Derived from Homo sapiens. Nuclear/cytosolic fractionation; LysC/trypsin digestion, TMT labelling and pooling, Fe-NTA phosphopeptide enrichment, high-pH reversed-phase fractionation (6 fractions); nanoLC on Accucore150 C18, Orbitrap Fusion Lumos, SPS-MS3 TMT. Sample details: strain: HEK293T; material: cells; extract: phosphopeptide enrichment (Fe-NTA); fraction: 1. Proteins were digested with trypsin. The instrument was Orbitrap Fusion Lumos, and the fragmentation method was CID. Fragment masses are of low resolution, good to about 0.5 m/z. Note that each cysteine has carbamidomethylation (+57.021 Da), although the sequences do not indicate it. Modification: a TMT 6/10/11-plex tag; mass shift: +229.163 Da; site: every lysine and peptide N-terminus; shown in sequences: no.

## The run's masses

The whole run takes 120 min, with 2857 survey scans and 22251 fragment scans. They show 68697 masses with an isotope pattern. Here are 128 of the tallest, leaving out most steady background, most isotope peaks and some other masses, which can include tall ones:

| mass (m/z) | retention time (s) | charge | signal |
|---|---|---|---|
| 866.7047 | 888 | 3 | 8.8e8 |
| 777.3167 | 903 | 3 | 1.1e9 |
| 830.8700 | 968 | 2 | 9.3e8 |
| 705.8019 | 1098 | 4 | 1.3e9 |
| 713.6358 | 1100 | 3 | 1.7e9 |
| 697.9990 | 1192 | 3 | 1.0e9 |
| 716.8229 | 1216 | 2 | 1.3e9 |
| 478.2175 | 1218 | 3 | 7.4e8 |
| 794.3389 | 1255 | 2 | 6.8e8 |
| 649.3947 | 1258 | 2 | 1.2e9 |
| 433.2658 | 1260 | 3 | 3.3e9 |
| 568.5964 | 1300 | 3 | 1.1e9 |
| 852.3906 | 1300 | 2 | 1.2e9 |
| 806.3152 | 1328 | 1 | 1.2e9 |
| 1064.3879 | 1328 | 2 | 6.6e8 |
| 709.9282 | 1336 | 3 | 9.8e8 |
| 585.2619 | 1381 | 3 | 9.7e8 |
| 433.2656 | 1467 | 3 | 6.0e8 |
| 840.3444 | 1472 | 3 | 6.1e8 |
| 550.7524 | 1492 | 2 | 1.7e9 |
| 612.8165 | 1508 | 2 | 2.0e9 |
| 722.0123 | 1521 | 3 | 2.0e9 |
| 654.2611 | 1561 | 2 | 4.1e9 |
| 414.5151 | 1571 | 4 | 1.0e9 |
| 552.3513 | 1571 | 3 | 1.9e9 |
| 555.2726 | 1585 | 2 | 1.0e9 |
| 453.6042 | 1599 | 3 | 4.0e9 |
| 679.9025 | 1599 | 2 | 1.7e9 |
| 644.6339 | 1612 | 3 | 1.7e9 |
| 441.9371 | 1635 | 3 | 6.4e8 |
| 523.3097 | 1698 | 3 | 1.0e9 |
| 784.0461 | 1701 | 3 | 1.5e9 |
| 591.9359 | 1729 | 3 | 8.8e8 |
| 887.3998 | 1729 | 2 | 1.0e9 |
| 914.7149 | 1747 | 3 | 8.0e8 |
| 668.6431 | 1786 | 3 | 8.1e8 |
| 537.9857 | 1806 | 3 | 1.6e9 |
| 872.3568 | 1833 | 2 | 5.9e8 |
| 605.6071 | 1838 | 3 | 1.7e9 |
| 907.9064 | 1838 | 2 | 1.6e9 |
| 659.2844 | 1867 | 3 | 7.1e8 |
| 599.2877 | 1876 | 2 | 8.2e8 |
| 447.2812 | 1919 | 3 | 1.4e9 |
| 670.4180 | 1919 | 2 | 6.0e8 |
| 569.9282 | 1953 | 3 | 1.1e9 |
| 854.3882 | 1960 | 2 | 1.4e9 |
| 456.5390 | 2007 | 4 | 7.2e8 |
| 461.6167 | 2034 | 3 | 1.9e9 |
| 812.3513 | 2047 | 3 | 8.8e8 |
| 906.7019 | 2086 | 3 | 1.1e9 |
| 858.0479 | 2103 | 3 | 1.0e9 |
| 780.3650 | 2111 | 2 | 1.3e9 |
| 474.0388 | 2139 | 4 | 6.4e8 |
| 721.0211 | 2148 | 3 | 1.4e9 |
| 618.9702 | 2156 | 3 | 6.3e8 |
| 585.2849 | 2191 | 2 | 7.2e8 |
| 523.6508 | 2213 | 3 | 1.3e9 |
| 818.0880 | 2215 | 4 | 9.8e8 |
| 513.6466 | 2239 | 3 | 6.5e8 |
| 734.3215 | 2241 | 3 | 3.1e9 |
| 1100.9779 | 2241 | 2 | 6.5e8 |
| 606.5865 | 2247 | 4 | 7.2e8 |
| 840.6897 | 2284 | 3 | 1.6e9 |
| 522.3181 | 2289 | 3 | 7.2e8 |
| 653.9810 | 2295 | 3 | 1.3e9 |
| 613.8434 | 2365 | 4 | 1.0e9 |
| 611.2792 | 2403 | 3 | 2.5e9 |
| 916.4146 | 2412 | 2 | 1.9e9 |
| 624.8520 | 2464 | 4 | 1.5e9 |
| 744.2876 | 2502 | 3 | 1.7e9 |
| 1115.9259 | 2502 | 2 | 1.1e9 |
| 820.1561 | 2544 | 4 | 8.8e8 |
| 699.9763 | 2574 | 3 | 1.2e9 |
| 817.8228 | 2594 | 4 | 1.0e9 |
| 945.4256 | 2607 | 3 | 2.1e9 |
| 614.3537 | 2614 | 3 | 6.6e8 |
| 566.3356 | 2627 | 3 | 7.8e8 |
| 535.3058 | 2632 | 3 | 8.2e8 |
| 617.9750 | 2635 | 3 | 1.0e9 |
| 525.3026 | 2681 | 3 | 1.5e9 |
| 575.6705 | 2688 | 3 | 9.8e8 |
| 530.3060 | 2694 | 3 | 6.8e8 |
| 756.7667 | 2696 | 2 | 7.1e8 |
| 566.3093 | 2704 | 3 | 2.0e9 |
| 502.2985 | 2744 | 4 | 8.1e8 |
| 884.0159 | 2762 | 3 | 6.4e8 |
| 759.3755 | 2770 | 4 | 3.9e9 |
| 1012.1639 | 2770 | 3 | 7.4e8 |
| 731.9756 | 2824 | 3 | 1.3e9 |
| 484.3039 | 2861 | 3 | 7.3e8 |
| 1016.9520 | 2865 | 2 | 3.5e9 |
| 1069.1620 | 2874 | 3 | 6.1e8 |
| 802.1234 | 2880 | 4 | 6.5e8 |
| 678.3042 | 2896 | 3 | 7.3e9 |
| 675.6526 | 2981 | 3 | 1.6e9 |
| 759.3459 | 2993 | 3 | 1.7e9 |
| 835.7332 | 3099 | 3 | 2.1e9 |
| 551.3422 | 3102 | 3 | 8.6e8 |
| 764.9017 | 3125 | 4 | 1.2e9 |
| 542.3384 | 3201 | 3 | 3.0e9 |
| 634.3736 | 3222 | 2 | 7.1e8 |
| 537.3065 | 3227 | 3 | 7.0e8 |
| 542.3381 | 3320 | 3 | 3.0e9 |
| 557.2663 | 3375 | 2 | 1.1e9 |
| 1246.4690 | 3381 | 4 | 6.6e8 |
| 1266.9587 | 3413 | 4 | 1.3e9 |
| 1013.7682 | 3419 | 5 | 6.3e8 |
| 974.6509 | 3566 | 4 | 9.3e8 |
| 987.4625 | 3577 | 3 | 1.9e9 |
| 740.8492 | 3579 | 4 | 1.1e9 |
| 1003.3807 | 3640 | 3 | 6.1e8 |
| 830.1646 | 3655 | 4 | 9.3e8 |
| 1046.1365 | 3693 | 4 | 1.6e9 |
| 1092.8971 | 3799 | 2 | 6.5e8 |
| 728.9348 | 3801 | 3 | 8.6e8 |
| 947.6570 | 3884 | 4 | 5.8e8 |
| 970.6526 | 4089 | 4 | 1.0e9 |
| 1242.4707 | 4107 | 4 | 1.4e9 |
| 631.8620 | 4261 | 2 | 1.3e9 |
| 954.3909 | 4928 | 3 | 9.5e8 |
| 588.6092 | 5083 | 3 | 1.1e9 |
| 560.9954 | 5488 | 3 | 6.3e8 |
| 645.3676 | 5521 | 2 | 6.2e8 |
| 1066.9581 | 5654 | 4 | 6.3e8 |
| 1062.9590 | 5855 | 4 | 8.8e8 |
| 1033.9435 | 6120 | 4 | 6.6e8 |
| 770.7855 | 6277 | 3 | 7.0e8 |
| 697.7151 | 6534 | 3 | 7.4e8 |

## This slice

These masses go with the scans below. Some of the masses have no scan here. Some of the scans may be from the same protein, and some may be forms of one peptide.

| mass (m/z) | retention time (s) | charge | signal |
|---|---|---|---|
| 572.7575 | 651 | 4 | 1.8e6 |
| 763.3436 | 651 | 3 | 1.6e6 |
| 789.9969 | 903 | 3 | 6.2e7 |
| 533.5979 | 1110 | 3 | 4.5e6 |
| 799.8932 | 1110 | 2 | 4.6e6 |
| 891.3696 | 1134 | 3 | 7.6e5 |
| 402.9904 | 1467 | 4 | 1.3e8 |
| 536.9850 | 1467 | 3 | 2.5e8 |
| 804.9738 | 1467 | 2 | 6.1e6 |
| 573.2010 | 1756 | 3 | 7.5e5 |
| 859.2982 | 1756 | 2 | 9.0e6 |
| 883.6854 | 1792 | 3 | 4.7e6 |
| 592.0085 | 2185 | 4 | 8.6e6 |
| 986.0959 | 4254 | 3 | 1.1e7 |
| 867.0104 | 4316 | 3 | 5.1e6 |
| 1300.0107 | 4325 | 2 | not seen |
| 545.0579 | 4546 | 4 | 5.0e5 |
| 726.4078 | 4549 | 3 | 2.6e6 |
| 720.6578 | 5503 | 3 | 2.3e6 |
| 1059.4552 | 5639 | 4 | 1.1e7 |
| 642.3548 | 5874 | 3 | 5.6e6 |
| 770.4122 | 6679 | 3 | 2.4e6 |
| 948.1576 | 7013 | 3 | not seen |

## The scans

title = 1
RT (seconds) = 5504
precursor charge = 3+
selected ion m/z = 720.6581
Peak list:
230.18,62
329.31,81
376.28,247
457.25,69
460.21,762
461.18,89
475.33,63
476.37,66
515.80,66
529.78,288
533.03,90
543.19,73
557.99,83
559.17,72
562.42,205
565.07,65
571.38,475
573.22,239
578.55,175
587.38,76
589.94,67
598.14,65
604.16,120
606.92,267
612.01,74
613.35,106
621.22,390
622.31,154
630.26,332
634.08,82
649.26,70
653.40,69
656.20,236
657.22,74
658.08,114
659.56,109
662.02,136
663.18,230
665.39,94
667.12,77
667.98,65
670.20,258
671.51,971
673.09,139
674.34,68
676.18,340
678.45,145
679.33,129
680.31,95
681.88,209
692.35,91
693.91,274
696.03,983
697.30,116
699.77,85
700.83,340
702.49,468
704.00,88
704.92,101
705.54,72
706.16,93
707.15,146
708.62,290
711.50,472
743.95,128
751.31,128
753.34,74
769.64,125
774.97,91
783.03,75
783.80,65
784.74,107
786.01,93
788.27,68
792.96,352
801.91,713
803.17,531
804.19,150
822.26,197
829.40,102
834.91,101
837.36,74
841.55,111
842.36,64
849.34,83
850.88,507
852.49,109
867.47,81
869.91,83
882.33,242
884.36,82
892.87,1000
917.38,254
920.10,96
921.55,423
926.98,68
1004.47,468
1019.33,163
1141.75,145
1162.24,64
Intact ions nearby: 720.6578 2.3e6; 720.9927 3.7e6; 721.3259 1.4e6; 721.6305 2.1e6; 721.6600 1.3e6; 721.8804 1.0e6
Assignments: 329.31 is y3; 460.21 is y4; 917.38 is y8; 1004.47 is y9; 571.38 is y10^2+; 621.22 is y11^2+; 656.20 is y12^2+; 565.07 is y15^3+; 882.33 is y16^2+; 702.49 is b4; 849.34 is b5; 1019.33 is b7; 850.88 is b13^2+; 457.25 is b3-98; 751.31 is b5-98; 921.55 is b7-98; 529.78 is b8-98^2+; 573.22 is b9-98^2+; 630.26 is b10-98^2+; 801.91 is b13-98^2+; 867.47 is b14-98^2+; 674.34 is a4; 803.17 is y7 or y14^2+; 461.18 is y4 M+1
Call: S[Phospho]ASFFAVHSNPMDMPGR (prob. 55%) or SAS[Phospho]FFAVHSNPMDMPGR (prob. 45%)
Same sequence; the site is what is uncertain.

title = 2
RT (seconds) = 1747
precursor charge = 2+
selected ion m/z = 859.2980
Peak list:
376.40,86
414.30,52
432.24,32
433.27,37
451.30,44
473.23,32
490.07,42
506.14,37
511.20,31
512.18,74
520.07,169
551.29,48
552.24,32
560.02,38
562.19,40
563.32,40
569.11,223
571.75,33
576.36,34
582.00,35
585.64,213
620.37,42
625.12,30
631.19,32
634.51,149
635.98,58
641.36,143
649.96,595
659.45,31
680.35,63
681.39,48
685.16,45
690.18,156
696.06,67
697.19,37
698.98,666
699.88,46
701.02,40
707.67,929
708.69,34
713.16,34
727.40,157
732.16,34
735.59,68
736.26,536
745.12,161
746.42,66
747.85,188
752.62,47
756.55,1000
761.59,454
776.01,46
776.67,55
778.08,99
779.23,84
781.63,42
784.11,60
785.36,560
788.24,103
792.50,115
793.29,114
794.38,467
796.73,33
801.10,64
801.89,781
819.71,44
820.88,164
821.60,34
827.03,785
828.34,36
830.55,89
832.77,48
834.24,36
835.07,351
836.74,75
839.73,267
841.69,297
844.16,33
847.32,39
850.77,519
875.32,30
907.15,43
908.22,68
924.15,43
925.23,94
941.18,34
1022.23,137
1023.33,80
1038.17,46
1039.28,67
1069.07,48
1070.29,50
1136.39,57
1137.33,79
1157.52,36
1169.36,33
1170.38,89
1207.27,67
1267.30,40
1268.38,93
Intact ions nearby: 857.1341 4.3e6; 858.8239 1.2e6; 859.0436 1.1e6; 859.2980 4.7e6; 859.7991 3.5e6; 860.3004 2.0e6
Assignments: 451.30 is y4; 512.18 is b2; 778.08 is b4; 1022.23 is b6; 1136.39 is b7; 634.51 is b8^2+; 698.98 is b9^2+; 756.55 is b10^2+; 414.30 is b2-98; 551.29 is b3-98; 631.19 is b3-18; 680.35 is b4-98; 1169.36 is b8-98; 649.96 is b9-98^2+; 707.67 is b10-98^2+; 736.26 is b11-98^2+; 850.77 is precursor-18^2+; 1023.33 is b6 M+1
Call: S[Phospho]DHEEDNMEDGM (prob. 99%)

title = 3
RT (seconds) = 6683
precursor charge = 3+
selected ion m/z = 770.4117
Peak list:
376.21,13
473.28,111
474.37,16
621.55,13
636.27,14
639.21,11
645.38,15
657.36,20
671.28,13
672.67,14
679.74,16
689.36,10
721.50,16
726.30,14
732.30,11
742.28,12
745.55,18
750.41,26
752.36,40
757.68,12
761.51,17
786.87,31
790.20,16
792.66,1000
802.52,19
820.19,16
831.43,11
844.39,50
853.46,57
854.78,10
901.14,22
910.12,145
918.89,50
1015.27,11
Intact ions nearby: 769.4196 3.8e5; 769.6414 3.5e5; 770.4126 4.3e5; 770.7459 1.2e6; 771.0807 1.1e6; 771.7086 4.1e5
Assignments: 473.28 is y2; 853.46 is b14^2+; 750.41 is b6-98; 844.39 is b14-18^2+; 910.12 is b15-18^2+; 474.37 is y2 M+1
Call: GPS[Phospho]PSLLNTISLDTMPK (prob. 60%) or GPSPS[Phospho]LLNTISLDTMPK (prob. 15%) or GPSPSLLNT[Phospho]ISLDTMPK (prob. 5%) or GPSPSLLNTIS[Phospho]LDTMPK (prob. 5%)
Same sequence; the site is what is uncertain.

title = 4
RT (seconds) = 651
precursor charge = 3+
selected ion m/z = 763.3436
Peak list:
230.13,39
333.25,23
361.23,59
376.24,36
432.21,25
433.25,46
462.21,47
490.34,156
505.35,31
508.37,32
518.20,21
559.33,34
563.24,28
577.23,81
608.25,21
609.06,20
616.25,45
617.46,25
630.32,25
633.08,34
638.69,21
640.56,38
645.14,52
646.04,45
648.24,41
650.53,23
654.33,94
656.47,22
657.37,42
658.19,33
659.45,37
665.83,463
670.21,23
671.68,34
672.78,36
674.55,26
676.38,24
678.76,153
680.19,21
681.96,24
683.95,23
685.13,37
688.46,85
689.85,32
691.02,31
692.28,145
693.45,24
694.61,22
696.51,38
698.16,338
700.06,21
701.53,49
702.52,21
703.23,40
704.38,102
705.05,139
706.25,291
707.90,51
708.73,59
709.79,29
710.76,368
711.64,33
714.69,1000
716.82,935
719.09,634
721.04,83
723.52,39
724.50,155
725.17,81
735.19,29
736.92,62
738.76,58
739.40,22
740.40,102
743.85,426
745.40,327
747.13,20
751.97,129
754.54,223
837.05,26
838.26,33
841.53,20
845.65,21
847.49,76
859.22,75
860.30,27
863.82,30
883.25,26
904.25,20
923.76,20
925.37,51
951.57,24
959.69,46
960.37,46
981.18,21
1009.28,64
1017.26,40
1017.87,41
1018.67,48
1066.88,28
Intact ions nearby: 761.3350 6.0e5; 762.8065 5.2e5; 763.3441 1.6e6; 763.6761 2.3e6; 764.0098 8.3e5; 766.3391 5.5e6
Assignments: 724.50 is y5; 518.20 is b3; 654.33 is b9^2+; 719.09 is b10^2+; 577.23 is y4-18; 754.54 is y6-98; 490.34 is a3; 706.25 is y5-18 or y10-18^2+
Call: NSSPEDRYEEQERS[Phospho]PR (prob. 98%)

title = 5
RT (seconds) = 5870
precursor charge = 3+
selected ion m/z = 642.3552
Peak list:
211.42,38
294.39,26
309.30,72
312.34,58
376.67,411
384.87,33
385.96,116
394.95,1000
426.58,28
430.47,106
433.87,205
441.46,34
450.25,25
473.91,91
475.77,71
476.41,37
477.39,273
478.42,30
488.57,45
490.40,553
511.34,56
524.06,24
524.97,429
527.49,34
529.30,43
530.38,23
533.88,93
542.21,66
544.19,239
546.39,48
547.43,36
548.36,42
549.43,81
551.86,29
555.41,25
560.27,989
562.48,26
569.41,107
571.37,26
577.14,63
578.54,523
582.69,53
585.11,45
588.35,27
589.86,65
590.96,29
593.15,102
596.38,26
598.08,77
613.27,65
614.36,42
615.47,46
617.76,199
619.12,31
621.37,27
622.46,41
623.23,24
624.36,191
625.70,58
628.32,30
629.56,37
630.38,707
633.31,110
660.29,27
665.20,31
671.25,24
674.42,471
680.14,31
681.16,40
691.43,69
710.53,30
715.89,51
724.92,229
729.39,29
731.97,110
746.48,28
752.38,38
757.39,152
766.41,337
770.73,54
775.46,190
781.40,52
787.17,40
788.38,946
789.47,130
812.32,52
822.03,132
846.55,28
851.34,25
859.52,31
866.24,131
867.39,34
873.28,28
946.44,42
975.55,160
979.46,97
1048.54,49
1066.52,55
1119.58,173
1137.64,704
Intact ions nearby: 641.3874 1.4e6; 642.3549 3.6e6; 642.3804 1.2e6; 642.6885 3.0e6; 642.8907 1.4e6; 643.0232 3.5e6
Assignments: 376.67 is y1; 477.39 is y2; 578.54 is y3; 691.43 is y4; 788.38 is y5; 394.95 is y5^2+; 859.52 is y6; 430.47 is y6^2+; 473.91 is y7^2+; 866.24 is b5; 433.87 is b5^2+; 979.46 is b6; 490.40 is b6^2+; 1066.52 is b7; 533.88 is b7^2+; 1137.64 is b8; 617.76 is b9^2+; 674.42 is b10^2+; 724.92 is b11^2+; 775.46 is b12^2+; 524.97 is b7-18^2+; 1119.58 is b8-18; 560.27 is b8-18^2+; 766.41 is b12-18^2+; 478.42 is y2 M+1; 789.47 is y5 M+1; 867.39 is b5 M+1
Call: PFS[Phospho]PQLSAPITTK (prob. 99%)

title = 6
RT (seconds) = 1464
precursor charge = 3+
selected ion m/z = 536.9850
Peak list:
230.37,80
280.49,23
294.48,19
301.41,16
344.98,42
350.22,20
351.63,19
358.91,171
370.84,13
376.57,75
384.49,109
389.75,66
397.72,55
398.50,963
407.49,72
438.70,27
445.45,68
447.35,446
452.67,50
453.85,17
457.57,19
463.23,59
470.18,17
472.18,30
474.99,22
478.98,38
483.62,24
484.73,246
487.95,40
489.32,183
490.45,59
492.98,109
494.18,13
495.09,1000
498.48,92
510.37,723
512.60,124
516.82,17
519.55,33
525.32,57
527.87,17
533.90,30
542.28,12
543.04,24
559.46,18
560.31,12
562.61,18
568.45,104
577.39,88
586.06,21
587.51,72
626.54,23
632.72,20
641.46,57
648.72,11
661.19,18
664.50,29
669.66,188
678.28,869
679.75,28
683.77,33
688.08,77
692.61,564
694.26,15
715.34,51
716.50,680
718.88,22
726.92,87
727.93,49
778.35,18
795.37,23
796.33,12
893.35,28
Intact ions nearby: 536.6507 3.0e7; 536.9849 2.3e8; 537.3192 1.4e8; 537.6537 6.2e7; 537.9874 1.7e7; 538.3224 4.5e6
Assignments: 447.35 is y5^2+; 587.51 is b1; 716.50 is b2; 358.91 is b2^2+; 533.90 is b5^2+; 445.45 is y2-98; 568.45 is b6-98^2+; 398.50 is y5-98^2+ or y4^2+
Call: KEPPRS[Phospho]K (prob. 99%)

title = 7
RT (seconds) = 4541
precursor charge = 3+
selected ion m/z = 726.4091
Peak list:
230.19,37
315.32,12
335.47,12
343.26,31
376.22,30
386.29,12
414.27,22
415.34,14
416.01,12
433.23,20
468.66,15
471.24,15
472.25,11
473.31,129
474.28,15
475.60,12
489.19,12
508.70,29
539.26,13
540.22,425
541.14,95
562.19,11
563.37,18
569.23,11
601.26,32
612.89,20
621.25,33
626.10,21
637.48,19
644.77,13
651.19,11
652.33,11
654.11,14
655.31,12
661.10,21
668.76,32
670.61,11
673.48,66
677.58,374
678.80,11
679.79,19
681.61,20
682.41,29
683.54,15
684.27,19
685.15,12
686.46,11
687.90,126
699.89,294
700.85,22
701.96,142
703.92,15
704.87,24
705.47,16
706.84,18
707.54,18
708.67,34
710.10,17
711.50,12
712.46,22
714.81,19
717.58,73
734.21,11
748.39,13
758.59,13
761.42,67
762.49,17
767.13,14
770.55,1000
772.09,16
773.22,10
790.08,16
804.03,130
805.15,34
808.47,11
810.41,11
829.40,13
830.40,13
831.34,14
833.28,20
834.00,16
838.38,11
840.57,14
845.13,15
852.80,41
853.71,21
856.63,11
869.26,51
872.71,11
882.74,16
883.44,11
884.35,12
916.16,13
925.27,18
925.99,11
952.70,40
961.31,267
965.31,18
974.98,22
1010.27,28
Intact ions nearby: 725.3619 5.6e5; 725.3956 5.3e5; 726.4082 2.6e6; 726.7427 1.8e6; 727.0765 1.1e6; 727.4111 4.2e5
Assignments: 376.22 is y1; 473.31 is y2; 673.48 is y8^2+; 770.55 is y10^2+; 343.26 is b1; 414.27 is b2; 869.26 is y13-98^2+; 540.22 is b4-98; 804.03 is b12-98^2+; 474.28 is y2 M+1; 541.14 is b4-98 M+1
Call: LAGS[Phospho]PPGSGQWKPK (prob. 98%)

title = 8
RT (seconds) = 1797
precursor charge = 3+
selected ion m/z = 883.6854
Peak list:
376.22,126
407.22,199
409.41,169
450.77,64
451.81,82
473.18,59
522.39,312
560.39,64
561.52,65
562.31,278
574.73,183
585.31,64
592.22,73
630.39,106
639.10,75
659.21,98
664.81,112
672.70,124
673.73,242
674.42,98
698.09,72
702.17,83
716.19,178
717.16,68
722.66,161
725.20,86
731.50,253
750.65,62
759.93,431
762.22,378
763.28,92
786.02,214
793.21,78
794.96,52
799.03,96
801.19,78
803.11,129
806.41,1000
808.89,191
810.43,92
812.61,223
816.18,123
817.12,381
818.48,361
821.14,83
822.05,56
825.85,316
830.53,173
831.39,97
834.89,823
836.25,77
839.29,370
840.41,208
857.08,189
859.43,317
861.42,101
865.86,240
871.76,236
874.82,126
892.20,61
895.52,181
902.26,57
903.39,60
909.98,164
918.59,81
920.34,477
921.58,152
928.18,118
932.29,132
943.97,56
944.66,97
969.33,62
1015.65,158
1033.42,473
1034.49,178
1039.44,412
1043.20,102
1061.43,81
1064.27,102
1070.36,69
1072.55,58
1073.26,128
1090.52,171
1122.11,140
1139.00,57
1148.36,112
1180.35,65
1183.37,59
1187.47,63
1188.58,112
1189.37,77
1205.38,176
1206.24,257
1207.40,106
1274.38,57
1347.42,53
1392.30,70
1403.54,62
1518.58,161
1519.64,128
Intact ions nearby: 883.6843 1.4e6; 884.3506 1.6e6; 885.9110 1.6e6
Assignments: 407.22 is y3; 522.39 is y4; 659.21 is y5; 716.19 is y6; 817.12 is y7; 409.41 is y7^2+; 932.29 is y8; 1061.43 is y9; 1148.36 is y10; 574.73 is y10^2+; 639.10 is y11^2+; 722.66 is y12^2+; 808.89 is y14^2+; 944.66 is y17^2+; 473.18 is b2; 560.39 is b3; 762.22 is b5; 920.34 is b7; 1033.42 is b8; 1090.52 is b9; 1205.38 is b10; 794.96 is b13^2+; 859.43 is b14^2+; 1064.27 is b18^2+; 1122.11 is b19^2+; 673.73 is y12-98^2+; 731.50 is y13-98^2+; 1518.58 is y14-98; 759.93 is y14-98^2+; 895.52 is y17-98^2+; 902.26 is b7-18; 903.39 is b7-17; 1274.38 is b11-98; 1403.54 is b12-98; 702.17 is b12-98^2+; 810.43 is b14-98^2+; 918.59 is b16-98^2+; 1015.65 is b18-98^2+; 717.16 is y6 M+1; 763.28 is b5 M+1; 1034.49 is b8 M+1; 1519.64 is y14-98 M+1
Call: NESSDSALGDS[Phospho]ESEDTGHDMTR (prob. 98%)

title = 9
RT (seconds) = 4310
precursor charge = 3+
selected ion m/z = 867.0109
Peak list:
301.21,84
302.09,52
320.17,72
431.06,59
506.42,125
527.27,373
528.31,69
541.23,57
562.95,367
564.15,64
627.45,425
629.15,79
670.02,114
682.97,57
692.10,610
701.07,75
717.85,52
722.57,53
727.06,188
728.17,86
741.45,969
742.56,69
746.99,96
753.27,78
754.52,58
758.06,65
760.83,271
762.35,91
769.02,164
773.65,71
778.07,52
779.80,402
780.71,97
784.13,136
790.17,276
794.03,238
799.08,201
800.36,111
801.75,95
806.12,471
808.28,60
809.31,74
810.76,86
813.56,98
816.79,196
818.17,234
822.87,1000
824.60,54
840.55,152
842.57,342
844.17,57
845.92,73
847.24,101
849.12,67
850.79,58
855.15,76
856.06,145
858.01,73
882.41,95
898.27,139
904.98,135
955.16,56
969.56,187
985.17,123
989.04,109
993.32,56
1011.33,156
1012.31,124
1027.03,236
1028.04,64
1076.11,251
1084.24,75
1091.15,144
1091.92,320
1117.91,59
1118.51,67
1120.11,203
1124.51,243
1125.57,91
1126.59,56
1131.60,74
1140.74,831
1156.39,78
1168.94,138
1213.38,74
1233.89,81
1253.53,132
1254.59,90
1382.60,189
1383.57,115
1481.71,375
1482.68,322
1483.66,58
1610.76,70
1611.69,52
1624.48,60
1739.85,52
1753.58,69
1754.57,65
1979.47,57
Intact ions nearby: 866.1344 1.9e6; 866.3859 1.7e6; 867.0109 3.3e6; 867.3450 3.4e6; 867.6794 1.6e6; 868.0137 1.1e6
Assignments: 320.17 is y3; 989.04 is y8; 301.21 is b1; 527.27 is b3; 753.27 is b5; 882.41 is b6; 1011.33 is b7; 506.42 is b7^2+; 1124.51 is b8; 562.95 is b8^2+; 1253.53 is b9; 627.45 is b9^2+; 1382.60 is b10; 692.10 is b10^2+; 1481.71 is b11; 741.45 is b11^2+; 1610.76 is b12; 806.12 is b12^2+; 1739.85 is b13; 1076.11 is b16^2+; 1140.74 is b17^2+; 1168.94 is b18^2+; 1233.89 is b19^2+; 431.06 is y4-18; 762.35 is y7-98; 682.97 is b10-18^2+; 904.98 is b14-98^2+; 969.56 is b15-98^2+; 1027.03 is b16-98^2+; 1091.92 is b17-98^2+; 1131.60 is b17-18^2+; 1120.11 is b18-98^2+; 528.31 is b3 M+1; 1012.31 is b7 M+1; 1125.57 is b8 M+1; 1254.59 is b9 M+1; 1383.57 is b10 M+1; 1482.68 is b11 M+1; 1611.69 is b12 M+1
Call: APEPEEEIEEVEES[Phospho]EDEGED (prob. 90%)

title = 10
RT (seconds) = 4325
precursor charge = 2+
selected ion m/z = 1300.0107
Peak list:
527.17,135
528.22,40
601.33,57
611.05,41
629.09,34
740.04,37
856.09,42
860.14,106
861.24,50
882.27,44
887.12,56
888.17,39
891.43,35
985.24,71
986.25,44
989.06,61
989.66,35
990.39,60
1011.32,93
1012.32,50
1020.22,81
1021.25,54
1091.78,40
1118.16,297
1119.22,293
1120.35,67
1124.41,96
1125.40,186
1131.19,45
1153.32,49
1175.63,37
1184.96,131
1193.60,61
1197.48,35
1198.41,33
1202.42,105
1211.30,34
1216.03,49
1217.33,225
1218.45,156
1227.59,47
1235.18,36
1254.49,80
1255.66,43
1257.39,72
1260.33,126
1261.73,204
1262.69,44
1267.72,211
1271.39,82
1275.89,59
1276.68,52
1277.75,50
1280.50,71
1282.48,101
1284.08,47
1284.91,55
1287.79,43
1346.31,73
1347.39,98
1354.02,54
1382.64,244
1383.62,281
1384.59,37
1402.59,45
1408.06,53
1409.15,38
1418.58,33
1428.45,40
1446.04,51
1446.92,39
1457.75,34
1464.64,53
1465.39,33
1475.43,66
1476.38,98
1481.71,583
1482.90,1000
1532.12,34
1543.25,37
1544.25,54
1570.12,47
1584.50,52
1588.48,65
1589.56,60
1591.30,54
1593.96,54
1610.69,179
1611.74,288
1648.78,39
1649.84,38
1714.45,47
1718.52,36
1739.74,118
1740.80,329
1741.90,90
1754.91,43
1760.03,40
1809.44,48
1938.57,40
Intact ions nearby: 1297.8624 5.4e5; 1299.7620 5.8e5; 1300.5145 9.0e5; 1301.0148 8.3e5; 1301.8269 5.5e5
Same neutral mass as scan 9, in a different charge state and at about the same time. Recurring here: that scan's b6, b7, b8, b10, b11, b12, b13 and y8.
Assignments: 860.14 is y7; 989.06 is y8; 1118.16 is y9; 1217.33 is y10; 1346.31 is y11; 1475.43 is y12; 1588.48 is y13; 527.17 is b3; 882.27 is b6; 1011.32 is b7; 1124.41 is b8; 1382.64 is b10; 1481.71 is b11; 1610.69 is b12; 1739.74 is b13; 1020.22 is y9-98; 528.22 is b3 M+1; 861.24 is y7 M+1; 1012.32 is b7 M+1; 1021.25 is y9-98 M+1; 1218.45 is y10 M+1; 1589.56 is y13 M+1
Call: APEPEEEIEEVEES[Phospho]EDEGED (prob. 90%)

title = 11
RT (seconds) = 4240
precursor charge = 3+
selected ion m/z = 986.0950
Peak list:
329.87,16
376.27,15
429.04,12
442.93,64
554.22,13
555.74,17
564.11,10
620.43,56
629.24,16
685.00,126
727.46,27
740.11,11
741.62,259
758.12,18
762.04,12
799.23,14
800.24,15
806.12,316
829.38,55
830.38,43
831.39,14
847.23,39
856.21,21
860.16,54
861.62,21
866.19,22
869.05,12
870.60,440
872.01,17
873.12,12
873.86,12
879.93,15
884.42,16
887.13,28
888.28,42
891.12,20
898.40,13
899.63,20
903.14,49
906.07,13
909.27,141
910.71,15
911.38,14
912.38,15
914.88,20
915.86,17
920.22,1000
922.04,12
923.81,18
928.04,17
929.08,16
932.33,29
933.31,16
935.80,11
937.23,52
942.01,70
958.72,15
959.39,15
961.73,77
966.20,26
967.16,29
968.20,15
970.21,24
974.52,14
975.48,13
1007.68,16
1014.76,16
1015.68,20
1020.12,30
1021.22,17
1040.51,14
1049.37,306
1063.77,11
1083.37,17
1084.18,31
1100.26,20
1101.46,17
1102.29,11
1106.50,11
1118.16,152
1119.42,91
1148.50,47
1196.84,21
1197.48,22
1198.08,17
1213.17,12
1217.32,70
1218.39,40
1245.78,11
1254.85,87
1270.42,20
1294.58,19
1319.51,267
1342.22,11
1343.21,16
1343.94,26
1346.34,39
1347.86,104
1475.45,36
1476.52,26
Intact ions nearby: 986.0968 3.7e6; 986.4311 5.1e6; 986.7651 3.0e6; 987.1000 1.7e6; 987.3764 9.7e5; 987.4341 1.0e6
Relative to scan 9, the neutral mass is about 357.25 Da heavier. Shifted by that mass, divided by the ion's charge: that scan's b7^2+ to 685.00 (b8^2+ here), b8^2+ to 741.62 (b9^2+ here), b9^2+ to 806.12 (b10^2+ here), b10^2+ to 870.60 (b11^2+ here), b11^2+ to 920.22 (b12^2+ here).
Assignments: 860.16 is y7; 1118.16 is y9; 1217.32 is y10; 1346.34 is y11; 1475.45 is y12; 442.93 is b4^2+; 620.43 is b7^2+; 685.00 is b8^2+; 741.62 is b9^2+; 806.12 is b10^2+; 870.60 is b11^2+; 920.22 is b12^2+; 1049.37 is b14^2+; 1254.85 is b17^2+; 1319.51 is b18^2+; 1347.86 is b19^2+; 891.12 is y8-98; 1100.26 is y9-18; 1119.42 is y10-98; 1148.50 is b16-98^2+; 1270.42 is b18-98^2+; 727.46 is a3; 1101.46 is y9-18 M+1; 1218.39 is y10 M+1; 1476.52 is y12 M+1
Call: KAPEPEEEIEEVEES[Phospho]EDEGED (prob. 99%)

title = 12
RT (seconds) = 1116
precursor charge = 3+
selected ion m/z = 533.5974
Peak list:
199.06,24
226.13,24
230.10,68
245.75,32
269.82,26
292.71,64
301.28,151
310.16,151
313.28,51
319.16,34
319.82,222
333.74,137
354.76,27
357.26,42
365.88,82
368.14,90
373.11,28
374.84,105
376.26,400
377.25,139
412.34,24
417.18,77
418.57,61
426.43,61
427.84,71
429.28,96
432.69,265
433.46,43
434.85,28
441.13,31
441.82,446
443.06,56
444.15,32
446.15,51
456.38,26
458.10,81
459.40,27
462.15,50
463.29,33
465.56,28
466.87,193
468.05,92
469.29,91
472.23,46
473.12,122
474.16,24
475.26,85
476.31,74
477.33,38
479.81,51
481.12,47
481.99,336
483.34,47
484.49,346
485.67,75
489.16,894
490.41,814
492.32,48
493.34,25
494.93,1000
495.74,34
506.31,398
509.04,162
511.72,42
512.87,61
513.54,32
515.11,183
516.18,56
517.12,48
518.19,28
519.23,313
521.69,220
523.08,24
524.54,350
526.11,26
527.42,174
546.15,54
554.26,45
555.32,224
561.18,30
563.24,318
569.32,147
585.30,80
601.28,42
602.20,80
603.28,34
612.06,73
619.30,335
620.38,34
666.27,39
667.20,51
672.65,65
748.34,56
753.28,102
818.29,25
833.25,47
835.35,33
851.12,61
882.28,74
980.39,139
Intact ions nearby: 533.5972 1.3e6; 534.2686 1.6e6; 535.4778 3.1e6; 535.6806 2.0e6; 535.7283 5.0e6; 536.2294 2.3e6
Assignments: 376.26 is y1; 490.41 is y2; 619.30 is y3; 310.16 is y3^2+; 748.34 is y4; 374.84 is y4^2+; 835.35 is y5; 466.87 is y6^2+; 301.28 is b1; 429.28 is b2; 667.20 is b4; 980.39 is b7; 555.32 is b8^2+; 569.32 is b4-98; 333.74 is b5-98^2+; 441.82 is b7-98^2+; 481.99 is b7-18^2+; 506.31 is b8-98^2+; 563.24 is b9-98^2+; 620.38 is y3 M+1
Call: AQAS[Phospho]PSEENK (prob. 99%)

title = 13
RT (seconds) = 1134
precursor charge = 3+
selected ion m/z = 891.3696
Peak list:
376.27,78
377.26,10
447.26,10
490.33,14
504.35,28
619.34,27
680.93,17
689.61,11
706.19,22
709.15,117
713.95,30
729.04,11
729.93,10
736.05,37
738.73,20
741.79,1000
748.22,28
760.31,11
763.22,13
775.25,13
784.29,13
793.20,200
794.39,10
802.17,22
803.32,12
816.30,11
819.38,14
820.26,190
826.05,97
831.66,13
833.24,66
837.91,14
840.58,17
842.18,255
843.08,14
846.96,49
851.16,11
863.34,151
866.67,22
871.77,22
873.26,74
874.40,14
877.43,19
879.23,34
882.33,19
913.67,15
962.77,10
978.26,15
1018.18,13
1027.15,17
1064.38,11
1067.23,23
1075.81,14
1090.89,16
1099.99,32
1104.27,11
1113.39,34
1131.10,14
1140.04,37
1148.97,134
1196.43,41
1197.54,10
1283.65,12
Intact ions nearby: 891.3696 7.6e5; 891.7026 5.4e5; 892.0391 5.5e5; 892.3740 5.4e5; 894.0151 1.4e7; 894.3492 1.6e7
Assignments: 504.35 is y3; 619.34 is y4; 748.22 is y5; 1067.23 is b9; 1196.43 is b10; 1113.39 is b19^2+; 1148.97 is b20^2+; 833.24 is b7-18; 741.79 is b13-18^2+; 1099.99 is b20-98^2+; 1140.04 is b20-18^2+; 1197.54 is b10 M+1
Call: SSSGSTDSEESTDS[Phospho]EEEDGAK (prob. 40%) or SSSGSTDSEEST[Phospho]DSEEEDGAK (prob. 30%) or SSSGSTDSEES[Phospho]TDSEEEDGAK (prob. 15%)
Same sequence; the site is what is uncertain.

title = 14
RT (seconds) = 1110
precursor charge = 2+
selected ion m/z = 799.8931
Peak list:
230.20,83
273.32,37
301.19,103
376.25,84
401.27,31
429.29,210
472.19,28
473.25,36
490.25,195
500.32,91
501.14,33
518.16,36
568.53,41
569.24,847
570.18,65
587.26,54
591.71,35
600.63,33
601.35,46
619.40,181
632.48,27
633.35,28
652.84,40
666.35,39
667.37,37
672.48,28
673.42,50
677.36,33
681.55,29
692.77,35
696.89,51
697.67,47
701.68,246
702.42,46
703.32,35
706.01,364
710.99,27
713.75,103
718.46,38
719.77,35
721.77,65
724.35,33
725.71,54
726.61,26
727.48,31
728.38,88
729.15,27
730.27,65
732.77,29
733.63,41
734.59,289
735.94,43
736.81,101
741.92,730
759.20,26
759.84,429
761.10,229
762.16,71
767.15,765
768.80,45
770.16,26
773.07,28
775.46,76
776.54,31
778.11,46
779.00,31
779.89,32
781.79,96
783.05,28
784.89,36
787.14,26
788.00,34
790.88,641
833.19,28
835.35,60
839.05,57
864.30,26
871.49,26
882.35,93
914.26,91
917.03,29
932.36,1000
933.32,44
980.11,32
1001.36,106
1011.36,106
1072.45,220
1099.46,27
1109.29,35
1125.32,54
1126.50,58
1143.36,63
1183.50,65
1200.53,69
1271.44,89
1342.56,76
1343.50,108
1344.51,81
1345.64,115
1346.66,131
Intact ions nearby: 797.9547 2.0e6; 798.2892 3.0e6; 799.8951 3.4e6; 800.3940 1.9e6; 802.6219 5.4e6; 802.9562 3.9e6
Same neutral mass as scan 12, in a different charge state and at about the same time. The peaks in common include that scan's b1, b2, y1, y2, y3 and y5.
Assignments: 376.25 is y1; 490.25 is y2; 619.40 is y3; 835.35 is y5; 932.36 is y6; 1099.46 is y7; 301.19 is b1; 429.29 is b2; 500.32 is b3; 473.25 is y2-17; 601.35 is y3-18; 1001.36 is y7-98; 1072.45 is y8-98; 1200.53 is y9-98; 569.24 is b4-98; 666.35 is b5-98; 882.35 is b7-98; 1011.36 is b8-98; 401.27 is a2; 790.88 is precursor-18^2+; 501.14 is b3 M+1; 570.18 is b4-98 M+1; 933.32 is y6 M+1
Call: AQAS[Phospho]PSEENK (prob. 99%)

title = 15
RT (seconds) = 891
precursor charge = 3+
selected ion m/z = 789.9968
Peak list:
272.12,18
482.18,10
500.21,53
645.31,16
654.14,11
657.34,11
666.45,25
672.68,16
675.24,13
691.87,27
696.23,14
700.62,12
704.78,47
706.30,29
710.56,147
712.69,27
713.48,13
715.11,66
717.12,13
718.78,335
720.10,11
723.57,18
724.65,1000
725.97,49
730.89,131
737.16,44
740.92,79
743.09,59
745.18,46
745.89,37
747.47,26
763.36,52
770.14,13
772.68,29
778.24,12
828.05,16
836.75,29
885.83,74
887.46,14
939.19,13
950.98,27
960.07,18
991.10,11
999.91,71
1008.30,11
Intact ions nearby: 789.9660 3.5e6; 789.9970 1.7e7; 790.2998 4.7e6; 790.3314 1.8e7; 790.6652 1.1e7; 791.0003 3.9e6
Assignments: 724.65 is y5; 885.83 is y13^2+; 666.45 is y10-98^2+; 500.21 is b3-98; 999.91 is b14-98^2+
Call: NSS[Phospho]PEDRYEEQERS[Phospho]PR (prob. 80%) or NS[Phospho]SPEDRYEEQERS[Phospho]PR (prob. 10%)
Same sequence; the site is what is uncertain.

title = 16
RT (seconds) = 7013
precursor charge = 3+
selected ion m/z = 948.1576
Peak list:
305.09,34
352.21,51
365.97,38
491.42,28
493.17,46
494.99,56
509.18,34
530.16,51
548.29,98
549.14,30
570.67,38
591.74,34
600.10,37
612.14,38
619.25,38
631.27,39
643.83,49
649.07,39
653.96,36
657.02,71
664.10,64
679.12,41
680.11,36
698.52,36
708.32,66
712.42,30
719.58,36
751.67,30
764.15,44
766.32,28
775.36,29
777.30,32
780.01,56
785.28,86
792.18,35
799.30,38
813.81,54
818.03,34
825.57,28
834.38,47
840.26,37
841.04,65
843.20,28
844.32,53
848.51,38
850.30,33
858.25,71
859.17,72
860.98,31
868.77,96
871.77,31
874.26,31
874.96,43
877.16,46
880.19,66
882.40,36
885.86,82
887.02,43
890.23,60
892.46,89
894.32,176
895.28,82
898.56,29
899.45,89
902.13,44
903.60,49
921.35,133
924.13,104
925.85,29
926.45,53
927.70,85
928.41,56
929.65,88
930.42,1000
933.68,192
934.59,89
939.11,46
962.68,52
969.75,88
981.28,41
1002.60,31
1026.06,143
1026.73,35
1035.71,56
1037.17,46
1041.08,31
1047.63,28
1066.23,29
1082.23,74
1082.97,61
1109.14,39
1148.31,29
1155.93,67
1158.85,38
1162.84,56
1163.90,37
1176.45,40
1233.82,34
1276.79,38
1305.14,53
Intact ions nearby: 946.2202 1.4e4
Assignments: none made
Call: no reliable match

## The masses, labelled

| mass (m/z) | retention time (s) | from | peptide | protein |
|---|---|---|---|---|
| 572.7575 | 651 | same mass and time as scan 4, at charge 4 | NSSPEDRYEEQERS[Phospho]PR | CWC22 |
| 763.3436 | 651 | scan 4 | NSSPEDRYEEQERS[Phospho]PR | CWC22 |
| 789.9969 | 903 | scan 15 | NSS[Phospho]PEDRYEEQERS[Phospho]PR (site uncertain) | CWC22 |
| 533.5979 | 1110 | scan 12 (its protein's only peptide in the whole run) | AQAS[Phospho]PSEENK | OTUD3 (rests on one peptide) |
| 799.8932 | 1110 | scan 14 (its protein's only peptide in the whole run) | AQAS[Phospho]PSEENK | OTUD3 (rests on one peptide) |
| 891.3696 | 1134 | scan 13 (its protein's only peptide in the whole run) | SSSGSTDSEESTDS[Phospho]EEEDGAK (site uncertain) | PPP6R3 (rests on one peptide) |
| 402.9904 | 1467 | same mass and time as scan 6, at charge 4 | KEPPRS[Phospho]K | SRSF10 |
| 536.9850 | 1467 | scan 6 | KEPPRS[Phospho]K | SRSF10 |
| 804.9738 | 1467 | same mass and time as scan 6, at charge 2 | KEPPRS[Phospho]K | SRSF10 |
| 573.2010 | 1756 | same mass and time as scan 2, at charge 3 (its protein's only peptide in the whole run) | S[Phospho]DHEEDNMEDGM | ZEB2 (rests on one peptide) |
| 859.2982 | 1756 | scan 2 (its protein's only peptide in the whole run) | S[Phospho]DHEEDNMEDGM | ZEB2 (rests on one peptide) |
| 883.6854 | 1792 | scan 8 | NESSDSALGDS[Phospho]ESEDTGHDMTR | FNIP1 |
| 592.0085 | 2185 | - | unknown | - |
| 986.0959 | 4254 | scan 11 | KAPEPEEEIEEVEES[Phospho]EDEGED | ZCRB1 |
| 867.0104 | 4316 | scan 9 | APEPEEEIEEVEES[Phospho]EDEGED | ZCRB1 |
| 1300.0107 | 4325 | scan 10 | APEPEEEIEEVEES[Phospho]EDEGED | ZCRB1 |
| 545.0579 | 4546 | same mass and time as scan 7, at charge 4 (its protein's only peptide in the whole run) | LAGS[Phospho]PPGSGQWKPK | TPRN (rests on one peptide) |
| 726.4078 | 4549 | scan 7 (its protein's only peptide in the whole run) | LAGS[Phospho]PPGSGQWKPK | TPRN (rests on one peptide) |
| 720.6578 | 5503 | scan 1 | S[Phospho]ASFFAVHSNPMDMPGR (site uncertain) | FNIP1 |
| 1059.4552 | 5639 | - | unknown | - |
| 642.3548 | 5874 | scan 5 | PFS[Phospho]PQLSAPITTK | ZMYND8 |
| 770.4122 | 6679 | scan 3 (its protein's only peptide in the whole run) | GPS[Phospho]PSLLNTISLDTMPK (site uncertain) | MAST3 (rests on one peptide) |
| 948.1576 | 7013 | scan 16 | unknown | - |

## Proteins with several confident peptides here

- Scans 1 and 8: 2 peptides of Folliculin-interacting protein 1 (FNIP1, Q8TF40). These scans cover residues 230-246 and 936-957 of its 1166 residues.
- Scans 9, 10 and 11: 2 peptides of Zinc finger CCHC-type and RNA-binding motif-containing protein 1 (ZCRB1, Q8TBF4). These scans cover residues 141-161 of its 217 residues.